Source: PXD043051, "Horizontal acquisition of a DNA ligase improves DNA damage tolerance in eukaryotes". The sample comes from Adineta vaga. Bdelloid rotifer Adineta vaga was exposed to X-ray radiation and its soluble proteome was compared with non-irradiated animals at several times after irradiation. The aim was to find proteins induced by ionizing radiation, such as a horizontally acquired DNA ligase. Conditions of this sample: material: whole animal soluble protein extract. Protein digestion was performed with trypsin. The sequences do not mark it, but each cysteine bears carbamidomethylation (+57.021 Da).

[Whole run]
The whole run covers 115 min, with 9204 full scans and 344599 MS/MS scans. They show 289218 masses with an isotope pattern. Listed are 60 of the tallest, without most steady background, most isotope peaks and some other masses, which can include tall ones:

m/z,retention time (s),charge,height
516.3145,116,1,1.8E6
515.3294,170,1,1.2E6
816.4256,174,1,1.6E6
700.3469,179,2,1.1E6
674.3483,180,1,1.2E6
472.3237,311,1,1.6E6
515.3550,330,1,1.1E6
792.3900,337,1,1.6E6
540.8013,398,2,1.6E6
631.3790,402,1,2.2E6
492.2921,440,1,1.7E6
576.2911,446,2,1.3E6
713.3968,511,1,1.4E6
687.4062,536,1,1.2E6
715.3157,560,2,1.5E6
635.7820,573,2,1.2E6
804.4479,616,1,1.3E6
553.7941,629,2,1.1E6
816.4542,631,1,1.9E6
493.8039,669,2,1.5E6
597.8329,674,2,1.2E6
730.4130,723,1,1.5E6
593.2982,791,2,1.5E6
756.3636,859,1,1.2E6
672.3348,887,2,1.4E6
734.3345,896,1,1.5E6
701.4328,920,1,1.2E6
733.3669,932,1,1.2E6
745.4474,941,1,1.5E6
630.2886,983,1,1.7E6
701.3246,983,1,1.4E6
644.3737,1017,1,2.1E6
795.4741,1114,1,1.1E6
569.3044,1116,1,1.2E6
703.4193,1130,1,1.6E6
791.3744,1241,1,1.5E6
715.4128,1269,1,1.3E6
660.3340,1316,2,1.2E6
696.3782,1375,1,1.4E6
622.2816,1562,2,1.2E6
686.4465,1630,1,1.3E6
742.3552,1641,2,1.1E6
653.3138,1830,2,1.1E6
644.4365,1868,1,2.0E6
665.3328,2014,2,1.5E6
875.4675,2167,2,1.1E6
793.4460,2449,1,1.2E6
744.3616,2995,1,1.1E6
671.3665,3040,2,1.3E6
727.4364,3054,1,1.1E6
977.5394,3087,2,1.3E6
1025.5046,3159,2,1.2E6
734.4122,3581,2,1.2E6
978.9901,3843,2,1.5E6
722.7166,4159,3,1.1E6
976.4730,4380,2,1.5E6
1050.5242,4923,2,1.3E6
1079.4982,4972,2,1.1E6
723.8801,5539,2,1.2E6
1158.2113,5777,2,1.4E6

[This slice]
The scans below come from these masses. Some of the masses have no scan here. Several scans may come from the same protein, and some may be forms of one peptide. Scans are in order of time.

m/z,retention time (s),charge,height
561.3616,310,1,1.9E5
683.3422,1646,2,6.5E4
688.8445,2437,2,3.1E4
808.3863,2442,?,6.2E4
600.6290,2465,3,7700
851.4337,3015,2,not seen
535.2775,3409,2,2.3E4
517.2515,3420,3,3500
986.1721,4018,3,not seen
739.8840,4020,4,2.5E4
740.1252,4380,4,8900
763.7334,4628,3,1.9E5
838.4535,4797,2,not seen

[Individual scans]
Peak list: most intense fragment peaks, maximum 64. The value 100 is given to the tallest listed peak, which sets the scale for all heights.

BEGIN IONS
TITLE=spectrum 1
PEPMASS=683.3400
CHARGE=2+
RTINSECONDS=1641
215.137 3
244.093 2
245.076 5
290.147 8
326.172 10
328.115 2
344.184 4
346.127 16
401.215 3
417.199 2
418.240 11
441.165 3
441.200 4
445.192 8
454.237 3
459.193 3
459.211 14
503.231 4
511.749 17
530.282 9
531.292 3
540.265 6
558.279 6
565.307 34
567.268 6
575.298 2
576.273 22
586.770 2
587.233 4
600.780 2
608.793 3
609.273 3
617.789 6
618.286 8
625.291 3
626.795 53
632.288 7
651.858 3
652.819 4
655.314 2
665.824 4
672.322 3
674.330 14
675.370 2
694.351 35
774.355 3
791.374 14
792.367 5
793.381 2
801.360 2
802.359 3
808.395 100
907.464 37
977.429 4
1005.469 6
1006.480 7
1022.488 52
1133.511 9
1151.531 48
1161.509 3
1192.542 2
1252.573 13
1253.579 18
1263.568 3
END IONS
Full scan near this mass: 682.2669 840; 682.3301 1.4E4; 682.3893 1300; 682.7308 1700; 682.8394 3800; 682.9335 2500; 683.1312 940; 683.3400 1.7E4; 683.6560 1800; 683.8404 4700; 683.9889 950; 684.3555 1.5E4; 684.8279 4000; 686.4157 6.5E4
Plausible peptides: {"LTEDVNEFKDR": 0.99}
Peak identities:
215.137  b2
244.093  int(NE)
245.076  int(ED)
290.147  y2
326.172  b3-H2O
328.115  int(TED-H2O)
344.184  b3
346.127  int(TED)
401.215  y3-NH3
418.240  y3
441.200  b4-H2O
445.192  int(TEDV)
454.237  y7²⁺
459.211  b4
503.231  y8-NH3²⁺
511.749  y8²⁺
530.282  a5
540.265  b5-H2O
558.279  b5
565.307  y4
567.268  y9-H2O²⁺
576.273  y9²⁺
617.789  y10-H2O²⁺
618.286  y10-NH3²⁺
626.795  y10²⁺
672.322  b6
674.330  precursor-H2O²⁺
694.351  y5
791.374  y6-NH3
801.360  b7
808.395  y6
907.464  y7
1005.469  y8-NH3
1006.480  y8-NH3 isotope
1022.488  y8
1133.511  y9-H2O
1151.531  y9
1252.573  y10
1253.579  y10 isotope

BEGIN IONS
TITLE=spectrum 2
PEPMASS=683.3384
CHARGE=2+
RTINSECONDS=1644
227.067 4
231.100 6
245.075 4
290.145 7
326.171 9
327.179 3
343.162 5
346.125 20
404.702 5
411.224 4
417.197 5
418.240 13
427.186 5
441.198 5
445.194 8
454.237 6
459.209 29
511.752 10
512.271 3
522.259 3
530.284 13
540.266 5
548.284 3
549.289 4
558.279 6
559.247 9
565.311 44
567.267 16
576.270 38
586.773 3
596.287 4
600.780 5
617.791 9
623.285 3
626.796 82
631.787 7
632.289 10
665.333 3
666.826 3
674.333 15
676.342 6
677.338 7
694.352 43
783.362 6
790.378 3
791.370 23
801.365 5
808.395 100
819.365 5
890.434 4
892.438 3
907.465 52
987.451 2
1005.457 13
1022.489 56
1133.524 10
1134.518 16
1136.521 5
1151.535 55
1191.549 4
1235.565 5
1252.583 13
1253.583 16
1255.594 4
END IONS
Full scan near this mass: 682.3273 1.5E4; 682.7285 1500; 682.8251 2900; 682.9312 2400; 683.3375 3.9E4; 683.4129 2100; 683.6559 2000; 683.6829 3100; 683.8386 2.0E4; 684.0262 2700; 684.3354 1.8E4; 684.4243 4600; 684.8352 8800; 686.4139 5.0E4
The same precursor as scan 1 and at about the same time. The peaks in common include scan 1's y7, y7²⁺, y8, y8²⁺, y9, y9²⁺, y10 and y10²⁺.
Plausible peptides: {"LTEDVNEFKDR": 0.99}
Peak identities:
227.067  int(ED-H2O)
231.100  int(TE)
245.075  int(ED)
290.145  y2
326.171  b3-H2O
343.162  int(VNE)
346.125  int(TED)
404.702  y6²⁺
418.240  y3
441.198  b4-H2O
445.194  int(TEDV)
454.237  y7²⁺
459.209  b4
511.752  y8²⁺
530.284  a5
540.266  b5-H2O
548.284  y4-NH3
558.279  b5
565.311  y4
567.267  y9-H2O²⁺
576.270  y9²⁺
596.287  b10²⁺
617.791  y10-H2O²⁺
626.796  y10²⁺
674.333  precursor-H2O²⁺
676.342  y5-H2O
694.352  y5
783.362  b7-H2O
790.378  y6-H2O
791.370  y6-NH3
801.365  b7
808.395  y6
890.434  y7-NH3
907.465  y7
1005.457  y8-NH3
1022.489  y8
1133.524  y9-H2O
1134.518  y9-NH3
1151.535  y9
1191.549  b10
1235.565  y10-NH3
1252.583  y10
1253.583  y10 isotope

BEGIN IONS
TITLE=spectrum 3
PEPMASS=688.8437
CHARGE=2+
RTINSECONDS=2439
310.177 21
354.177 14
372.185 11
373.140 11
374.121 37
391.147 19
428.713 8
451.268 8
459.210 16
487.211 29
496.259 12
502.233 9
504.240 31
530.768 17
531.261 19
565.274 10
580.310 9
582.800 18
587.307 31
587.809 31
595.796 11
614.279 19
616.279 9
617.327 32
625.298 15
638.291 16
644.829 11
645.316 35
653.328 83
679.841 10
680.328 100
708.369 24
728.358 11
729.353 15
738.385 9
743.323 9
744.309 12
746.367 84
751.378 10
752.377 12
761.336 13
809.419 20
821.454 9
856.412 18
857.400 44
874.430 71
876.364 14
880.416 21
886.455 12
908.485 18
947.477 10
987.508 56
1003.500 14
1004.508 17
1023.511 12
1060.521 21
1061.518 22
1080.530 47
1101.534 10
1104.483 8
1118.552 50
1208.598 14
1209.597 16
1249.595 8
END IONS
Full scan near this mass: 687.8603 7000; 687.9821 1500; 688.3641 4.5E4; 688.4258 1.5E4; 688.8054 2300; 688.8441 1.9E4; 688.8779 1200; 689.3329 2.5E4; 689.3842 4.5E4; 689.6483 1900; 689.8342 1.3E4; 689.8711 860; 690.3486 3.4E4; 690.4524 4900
Plausible peptides: {"APQGDSLQELYR": 0.99}
Peak identities:
354.177  b4
451.268  y3
580.310  y4
595.796  y10-H2O²⁺
653.328  y11²⁺
679.841  precursor-H2O²⁺
680.328  precursor-NH3²⁺
708.369  y5
821.454  y6
908.485  y7
1023.511  y8
1080.530  y9
1208.598  y10
1209.597  y10 isotope

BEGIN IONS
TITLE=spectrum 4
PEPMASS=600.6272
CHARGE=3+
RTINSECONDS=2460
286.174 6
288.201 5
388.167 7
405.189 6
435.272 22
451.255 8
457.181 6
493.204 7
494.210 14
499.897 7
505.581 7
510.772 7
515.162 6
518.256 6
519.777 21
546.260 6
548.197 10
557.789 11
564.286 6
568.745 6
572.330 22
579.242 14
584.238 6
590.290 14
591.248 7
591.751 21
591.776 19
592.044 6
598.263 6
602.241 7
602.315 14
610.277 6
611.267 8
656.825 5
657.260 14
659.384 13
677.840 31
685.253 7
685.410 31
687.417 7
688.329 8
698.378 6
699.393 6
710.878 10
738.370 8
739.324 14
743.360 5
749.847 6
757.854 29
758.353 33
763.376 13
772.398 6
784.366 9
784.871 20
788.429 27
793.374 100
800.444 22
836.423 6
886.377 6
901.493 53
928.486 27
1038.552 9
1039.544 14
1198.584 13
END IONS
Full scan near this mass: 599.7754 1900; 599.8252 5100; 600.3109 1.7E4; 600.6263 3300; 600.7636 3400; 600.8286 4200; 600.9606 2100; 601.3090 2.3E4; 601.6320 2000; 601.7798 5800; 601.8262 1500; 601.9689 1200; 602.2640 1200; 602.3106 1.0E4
Plausible peptides: {"TIACGVCHTDLHFIR": 0.99}
Peak identities:
286.174  b3
288.201  y2
388.167  int(ACGV)
435.272  y3
451.255  y7²⁺
510.772  y8-H2O²⁺
519.777  y8²⁺
572.330  y4
677.840  y11²⁺
685.410  y5
757.854  y12²⁺
758.353  y12²⁺ isotope
784.366  y13-H2O²⁺
784.871  y13-NH3²⁺
793.374  y13²⁺
800.444  y6
901.493  y7
1038.552  y8
1198.584  y9

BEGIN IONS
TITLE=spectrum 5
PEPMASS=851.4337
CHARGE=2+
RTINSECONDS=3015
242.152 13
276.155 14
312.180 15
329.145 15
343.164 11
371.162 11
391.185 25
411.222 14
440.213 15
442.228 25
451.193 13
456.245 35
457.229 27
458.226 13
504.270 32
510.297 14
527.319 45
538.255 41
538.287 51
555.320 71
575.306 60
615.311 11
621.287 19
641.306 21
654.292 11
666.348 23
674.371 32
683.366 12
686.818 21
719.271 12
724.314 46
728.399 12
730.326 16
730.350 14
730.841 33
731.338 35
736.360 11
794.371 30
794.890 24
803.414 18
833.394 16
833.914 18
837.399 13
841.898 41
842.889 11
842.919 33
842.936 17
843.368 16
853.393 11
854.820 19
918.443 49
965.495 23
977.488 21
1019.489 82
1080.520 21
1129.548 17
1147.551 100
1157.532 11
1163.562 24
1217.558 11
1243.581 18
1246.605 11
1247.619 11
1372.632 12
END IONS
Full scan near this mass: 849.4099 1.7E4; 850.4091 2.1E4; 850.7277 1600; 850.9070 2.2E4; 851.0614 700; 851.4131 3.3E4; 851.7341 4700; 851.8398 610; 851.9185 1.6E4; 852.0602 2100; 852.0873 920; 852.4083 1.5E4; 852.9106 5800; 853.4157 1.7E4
Plausible peptides: {"LIDNVQTDEVALDEK": 0.99}
Peak identities:
276.155  y2
329.145  int(DNV)
343.164  int(IDN)
391.185  y3
442.228  int(IDNV)
456.245  b4
504.270  y4
527.319  a5
538.287  b5-NH3
555.320  b5
575.306  y5
666.348  b6-NH3
674.371  y6
683.366  b6
794.890  y14²⁺
803.414  y7
842.919  precursor-NH3²⁺
918.443  y8
1019.489  y9
1129.548  y10-H2O
1147.551  y10
1246.605  y11

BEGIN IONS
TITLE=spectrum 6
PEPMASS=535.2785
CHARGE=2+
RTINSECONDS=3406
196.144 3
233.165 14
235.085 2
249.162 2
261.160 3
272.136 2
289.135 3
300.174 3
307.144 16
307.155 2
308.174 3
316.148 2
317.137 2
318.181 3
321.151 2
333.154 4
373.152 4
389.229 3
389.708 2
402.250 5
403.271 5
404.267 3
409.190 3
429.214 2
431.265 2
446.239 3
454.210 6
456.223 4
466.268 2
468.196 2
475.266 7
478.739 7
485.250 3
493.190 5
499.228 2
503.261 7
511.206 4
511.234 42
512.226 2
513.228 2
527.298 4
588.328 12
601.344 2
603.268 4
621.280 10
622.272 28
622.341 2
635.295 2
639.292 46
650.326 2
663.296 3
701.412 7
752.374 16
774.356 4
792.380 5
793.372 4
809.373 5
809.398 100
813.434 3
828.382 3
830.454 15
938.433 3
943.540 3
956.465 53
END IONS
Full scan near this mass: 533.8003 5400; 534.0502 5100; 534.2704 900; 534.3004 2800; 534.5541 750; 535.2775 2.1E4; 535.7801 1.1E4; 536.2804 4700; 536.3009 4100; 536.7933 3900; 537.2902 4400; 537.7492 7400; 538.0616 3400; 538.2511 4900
Plausible peptides: {"IFGIQGFCK": 0.99}
Peak identities:
233.165  a2
261.160  b2
289.135  y2-H2O
300.174  b3-H2O
307.144  y2
318.181  b3
333.154  int(QGF)
403.271  a4
431.265  b4
446.239  int(FGIQ)
454.210  y3
478.739  y8²⁺
511.234  y4
622.272  y5-NH3
639.292  y5
752.374  y6
792.380  y7-NH3
809.398  y7
956.465  y8

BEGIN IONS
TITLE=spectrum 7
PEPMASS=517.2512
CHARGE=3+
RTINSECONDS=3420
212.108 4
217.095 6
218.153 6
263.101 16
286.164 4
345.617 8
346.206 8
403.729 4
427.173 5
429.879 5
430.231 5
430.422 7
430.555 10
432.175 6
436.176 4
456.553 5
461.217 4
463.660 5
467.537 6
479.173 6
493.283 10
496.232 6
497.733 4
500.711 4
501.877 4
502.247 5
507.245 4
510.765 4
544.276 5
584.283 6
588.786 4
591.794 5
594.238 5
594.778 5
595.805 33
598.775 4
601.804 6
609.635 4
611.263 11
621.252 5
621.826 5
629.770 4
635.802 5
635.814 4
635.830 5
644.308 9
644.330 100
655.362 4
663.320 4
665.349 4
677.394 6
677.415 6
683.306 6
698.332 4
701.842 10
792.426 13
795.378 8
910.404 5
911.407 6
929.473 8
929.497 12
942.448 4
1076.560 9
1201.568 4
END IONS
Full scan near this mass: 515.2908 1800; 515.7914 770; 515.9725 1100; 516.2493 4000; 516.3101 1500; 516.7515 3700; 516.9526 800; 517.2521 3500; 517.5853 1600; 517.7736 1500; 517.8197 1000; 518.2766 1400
Plausible peptides: {"FDPNFHDALFQAK": 0.99}
Peak identities:
218.153  y2
263.101  b2
346.206  y3
493.283  y4
496.232  int(PNFH)
595.805  y10²⁺
635.814  y11-NH3²⁺
644.330  y11²⁺
677.394  y6
701.842  y12²⁺
792.426  y7
929.473  y8
1076.560  y9

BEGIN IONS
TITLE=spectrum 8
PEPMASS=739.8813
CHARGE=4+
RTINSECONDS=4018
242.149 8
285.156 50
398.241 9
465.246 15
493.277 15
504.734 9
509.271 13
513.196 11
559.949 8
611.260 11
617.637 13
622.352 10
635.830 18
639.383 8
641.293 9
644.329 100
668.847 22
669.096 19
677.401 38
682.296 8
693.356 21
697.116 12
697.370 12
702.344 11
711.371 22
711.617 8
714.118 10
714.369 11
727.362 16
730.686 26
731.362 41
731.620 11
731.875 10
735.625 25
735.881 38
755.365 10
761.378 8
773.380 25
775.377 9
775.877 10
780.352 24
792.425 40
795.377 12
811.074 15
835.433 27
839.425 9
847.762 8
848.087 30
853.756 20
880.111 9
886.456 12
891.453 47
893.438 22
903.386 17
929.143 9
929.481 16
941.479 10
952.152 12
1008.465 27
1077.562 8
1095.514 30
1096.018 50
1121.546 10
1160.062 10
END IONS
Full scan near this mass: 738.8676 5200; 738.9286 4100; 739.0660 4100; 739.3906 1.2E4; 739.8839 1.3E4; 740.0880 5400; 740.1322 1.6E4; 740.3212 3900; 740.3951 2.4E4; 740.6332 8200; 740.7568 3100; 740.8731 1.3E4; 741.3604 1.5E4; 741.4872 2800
Compared with scan 7, the neutral mass is about 1406.76 Da heavier. Shared peaks include that scan's y4, y6, y7, y8 and y11²⁺.
Plausible peptides: {"NGLLQIKPNEGDKFDPNFHDALFQAK": 0.99}
Peak identities:
242.149  int(LQ)
285.156  b3
398.241  b4
465.246  y8²⁺
493.277  y4
509.271  b5-NH3
513.196  int(PNEGD)
559.949  y14³⁺
611.260  int(PNFHD)
622.352  b6-NH3
639.383  b6
641.293  int(PNEGDK)
644.329  y11²⁺
668.847  y23⁴⁺
669.096  y23⁴⁺ isotope
677.401  y6
682.296  int(PNFHDA)
697.116  y24⁴⁺
697.370  y24⁴⁺ isotope
711.371  y25⁴⁺
711.617  y25⁴⁺ isotope
730.686  y19³⁺
735.625  precursor-NH3⁴⁺
735.881  precursor-NH3⁴⁺ isotope
773.380  y20³⁺
775.377  y13²⁺
775.877  y13²⁺ isotope
792.425  y7
811.074  y21³⁺
835.433  b15²⁺
839.425  y14²⁺
853.756  y22³⁺
891.453  y23³⁺
929.143  y24³⁺
929.481  y8
1095.514  y19²⁺
1096.018  y19²⁺ isotope

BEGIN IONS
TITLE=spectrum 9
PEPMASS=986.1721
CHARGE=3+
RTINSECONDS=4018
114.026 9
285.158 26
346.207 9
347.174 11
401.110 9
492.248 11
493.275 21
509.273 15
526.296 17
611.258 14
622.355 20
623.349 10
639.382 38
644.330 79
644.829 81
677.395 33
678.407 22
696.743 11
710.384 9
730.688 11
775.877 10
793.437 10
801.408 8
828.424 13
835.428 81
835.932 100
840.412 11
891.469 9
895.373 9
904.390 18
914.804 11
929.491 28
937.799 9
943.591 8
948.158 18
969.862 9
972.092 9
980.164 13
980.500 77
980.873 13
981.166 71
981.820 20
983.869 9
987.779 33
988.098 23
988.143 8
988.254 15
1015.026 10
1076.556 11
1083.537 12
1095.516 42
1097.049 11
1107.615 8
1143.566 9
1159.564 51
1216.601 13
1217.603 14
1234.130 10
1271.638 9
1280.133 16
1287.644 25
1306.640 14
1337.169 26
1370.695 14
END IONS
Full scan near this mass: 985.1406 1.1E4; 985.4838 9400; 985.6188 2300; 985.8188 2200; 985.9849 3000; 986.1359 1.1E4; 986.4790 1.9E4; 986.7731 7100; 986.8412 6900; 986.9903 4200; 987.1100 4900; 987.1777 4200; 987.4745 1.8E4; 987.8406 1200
The same neutral mass as scan 8, at another charge and at about the same time. Shared peaks include that scan's b3, b6, b15²⁺, y4, y6, y8, y11²⁺ and y19²⁺.
Plausible peptides: {"NGLLQIKPNEGDKFDPNFHDALFQAK": 0.90}
Peak identities:
285.158  b3
346.207  y3
347.174  int(FQA)
493.275  y4
509.273  b5-NH3
526.296  b5
611.258  int(PNFHD)
622.355  b6-NH3
639.382  b6
644.330  y11²⁺
644.829  y11²⁺ isotope
677.395  y6
835.428  b15²⁺
835.932  b15²⁺ isotope
929.491  y8
948.158  y25³⁺
980.164  precursor-H2O³⁺
980.500  precursor-NH3³⁺
1076.556  y9
1095.516  y19²⁺
1107.615  b10
1159.564  y20²⁺
1271.638  y22-NH3²⁺
1280.133  y22²⁺
1287.644  y11

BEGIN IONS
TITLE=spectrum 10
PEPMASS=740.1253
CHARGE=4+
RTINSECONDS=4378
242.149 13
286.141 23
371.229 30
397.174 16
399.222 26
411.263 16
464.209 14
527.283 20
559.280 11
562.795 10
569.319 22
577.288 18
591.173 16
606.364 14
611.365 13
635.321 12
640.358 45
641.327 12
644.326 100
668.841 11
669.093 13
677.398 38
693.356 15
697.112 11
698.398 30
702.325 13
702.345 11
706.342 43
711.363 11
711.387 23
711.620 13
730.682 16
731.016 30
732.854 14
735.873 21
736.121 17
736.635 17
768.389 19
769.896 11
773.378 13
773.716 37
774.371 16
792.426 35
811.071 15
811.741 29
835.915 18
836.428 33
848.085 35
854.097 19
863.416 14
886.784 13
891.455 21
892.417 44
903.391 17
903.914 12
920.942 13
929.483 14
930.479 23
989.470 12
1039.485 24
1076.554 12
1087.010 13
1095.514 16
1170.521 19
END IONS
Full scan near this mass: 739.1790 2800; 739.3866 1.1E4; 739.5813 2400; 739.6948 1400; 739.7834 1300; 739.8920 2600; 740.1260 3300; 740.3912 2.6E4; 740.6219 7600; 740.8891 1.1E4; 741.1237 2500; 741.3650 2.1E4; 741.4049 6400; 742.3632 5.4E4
Against scan 8, this peptide measures about 0.98 Da heavier. Shared peaks include that scan's y19²⁺, y19³⁺, y20³⁺, y21³⁺, y23³⁺, y23⁴⁺, y24⁴⁺ and y25⁴⁺. Shifted by that mass, divided by the ion's charge: that scan's b4 to 399.222, b6 to 640.358, b15²⁺ to 835.915.
Plausible peptides: {"N[Deamidated]GLLQIKPNEGDKFDPNFHDALFQAK": 0.85}
Peak identities:
286.141  b3
371.229  a4
399.222  b4
527.283  b5
606.364  y5
635.321  y11-H2O²⁺
640.358  b6
644.326  y11²⁺
668.841  y23⁴⁺
669.093  y23⁴⁺ isotope
677.398  y6
697.112  y24⁴⁺
711.363  y25⁴⁺
711.620  y25⁴⁺ isotope
730.682  y19³⁺
731.016  y19³⁺ isotope
735.873  precursor-NH3⁴⁺
736.121  precursor-NH3⁴⁺ isotope
769.896  b14-NH3²⁺
773.378  y20³⁺
792.426  y7
811.071  y21³⁺
835.915  b15²⁺
891.455  y23³⁺
929.483  y8
1076.554  y9
1087.010  y19-NH3²⁺
1095.514  y19²⁺

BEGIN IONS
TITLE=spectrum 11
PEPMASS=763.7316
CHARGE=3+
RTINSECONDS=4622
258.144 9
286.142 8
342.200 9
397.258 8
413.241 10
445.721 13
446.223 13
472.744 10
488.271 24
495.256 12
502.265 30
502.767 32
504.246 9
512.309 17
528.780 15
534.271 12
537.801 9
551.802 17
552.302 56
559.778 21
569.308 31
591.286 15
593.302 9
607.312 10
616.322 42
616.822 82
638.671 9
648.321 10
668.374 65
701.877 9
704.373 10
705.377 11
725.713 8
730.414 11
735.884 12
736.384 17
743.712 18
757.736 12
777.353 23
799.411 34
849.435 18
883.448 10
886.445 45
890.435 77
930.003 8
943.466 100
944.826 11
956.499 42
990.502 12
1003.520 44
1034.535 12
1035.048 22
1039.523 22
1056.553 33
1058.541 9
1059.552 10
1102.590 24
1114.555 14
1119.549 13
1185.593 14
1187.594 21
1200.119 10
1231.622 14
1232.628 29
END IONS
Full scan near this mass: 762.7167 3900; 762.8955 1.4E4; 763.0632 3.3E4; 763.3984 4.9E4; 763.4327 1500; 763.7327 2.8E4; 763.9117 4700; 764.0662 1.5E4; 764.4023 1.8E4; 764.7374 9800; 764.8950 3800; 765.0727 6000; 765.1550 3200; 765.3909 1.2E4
Plausible peptides: no reliable match

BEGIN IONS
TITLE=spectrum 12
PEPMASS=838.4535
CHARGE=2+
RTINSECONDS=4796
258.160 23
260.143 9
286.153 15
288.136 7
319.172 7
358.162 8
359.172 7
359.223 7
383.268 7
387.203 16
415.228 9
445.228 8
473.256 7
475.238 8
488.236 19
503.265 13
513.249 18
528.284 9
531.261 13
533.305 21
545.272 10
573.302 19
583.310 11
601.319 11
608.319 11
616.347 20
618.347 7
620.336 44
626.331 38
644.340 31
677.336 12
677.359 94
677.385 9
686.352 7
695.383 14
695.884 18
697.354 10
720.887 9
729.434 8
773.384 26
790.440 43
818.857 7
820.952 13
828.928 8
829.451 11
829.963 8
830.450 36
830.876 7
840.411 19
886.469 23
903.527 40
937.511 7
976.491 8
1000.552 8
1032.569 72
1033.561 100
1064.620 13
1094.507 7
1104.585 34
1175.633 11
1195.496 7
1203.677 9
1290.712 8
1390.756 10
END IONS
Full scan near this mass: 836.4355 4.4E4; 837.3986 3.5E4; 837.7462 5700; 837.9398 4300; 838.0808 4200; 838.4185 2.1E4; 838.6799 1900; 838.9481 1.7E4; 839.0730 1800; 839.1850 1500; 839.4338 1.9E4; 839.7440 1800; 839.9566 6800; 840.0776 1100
Plausible peptides: {"WVTSGIELIGSTLGSR": 0.98}
Peak identities:
258.160  a2
286.153  b2
319.172  y3
387.203  b3
415.228  y4-NH3
503.265  a5
513.249  b5-H2O
531.261  b5
533.305  y5
616.347  a6
620.336  y6
626.331  b6-H2O
644.340  b6
677.359  y7
695.884  y14²⁺
773.384  b7
790.440  y8
829.451  precursor-H2O²⁺
886.469  b8
903.527  y9
1032.569  y10
1390.756  y14

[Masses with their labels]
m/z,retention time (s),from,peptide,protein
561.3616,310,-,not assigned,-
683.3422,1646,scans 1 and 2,LTEDVNEFKDR,GrpE protein homolog (A0A813SDV1)
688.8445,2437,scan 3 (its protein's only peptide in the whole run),APQGDSLQELYR,DUF1279 domain-containing protein (A0A813P8T9) (rests on one peptide)
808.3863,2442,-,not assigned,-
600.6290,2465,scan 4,TIACGVCHTDLHFIR,Alcohol dehydrogenase (A0A815X9R5)
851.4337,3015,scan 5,LIDNVQTDEVALDEK,a variant or close relative of Clusterin-associated protein 1 (A0A814B4M8)
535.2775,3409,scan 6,IFGIQGFCK,GrpE protein homolog (A0A813SDV1)
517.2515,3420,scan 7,FDPNFHDALFQAK,GrpE protein homolog (A0A813SDV1)
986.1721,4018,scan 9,NGLLQIKPNEGDKFDPNFHDALFQAK,GrpE protein homolog (A0A813SDV1)
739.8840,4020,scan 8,NGLLQIKPNEGDKFDPNFHDALFQAK,GrpE protein homolog (A0A813SDV1)
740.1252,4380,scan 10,N[Deamidated]GLLQIKPNEGDKFDPNFHDALFQAK,GrpE protein homolog (A0A813SDV1)
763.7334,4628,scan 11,not assigned,-
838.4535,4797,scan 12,WVTSGIELIGSTLGSR,Alcohol dehydrogenase (A0A815X9R5)

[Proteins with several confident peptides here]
- Scans 1, 2, 6, 7, 8, 9 and 10: 4 peptides of GrpE protein homolog (EDS130_LOCUS4530, A0A813SDV1, Adineta ricciae). These scans cover residues 84-94, 118-126 and 178-203 of its 243 residues.
- Scans 4 and 12: 2 peptides of Alcohol dehydrogenase (BJG266_LOCUS30472, A0A815X9R5, Adineta steineri). These scans cover residues 33-47 and 279-294 of its 344 residues.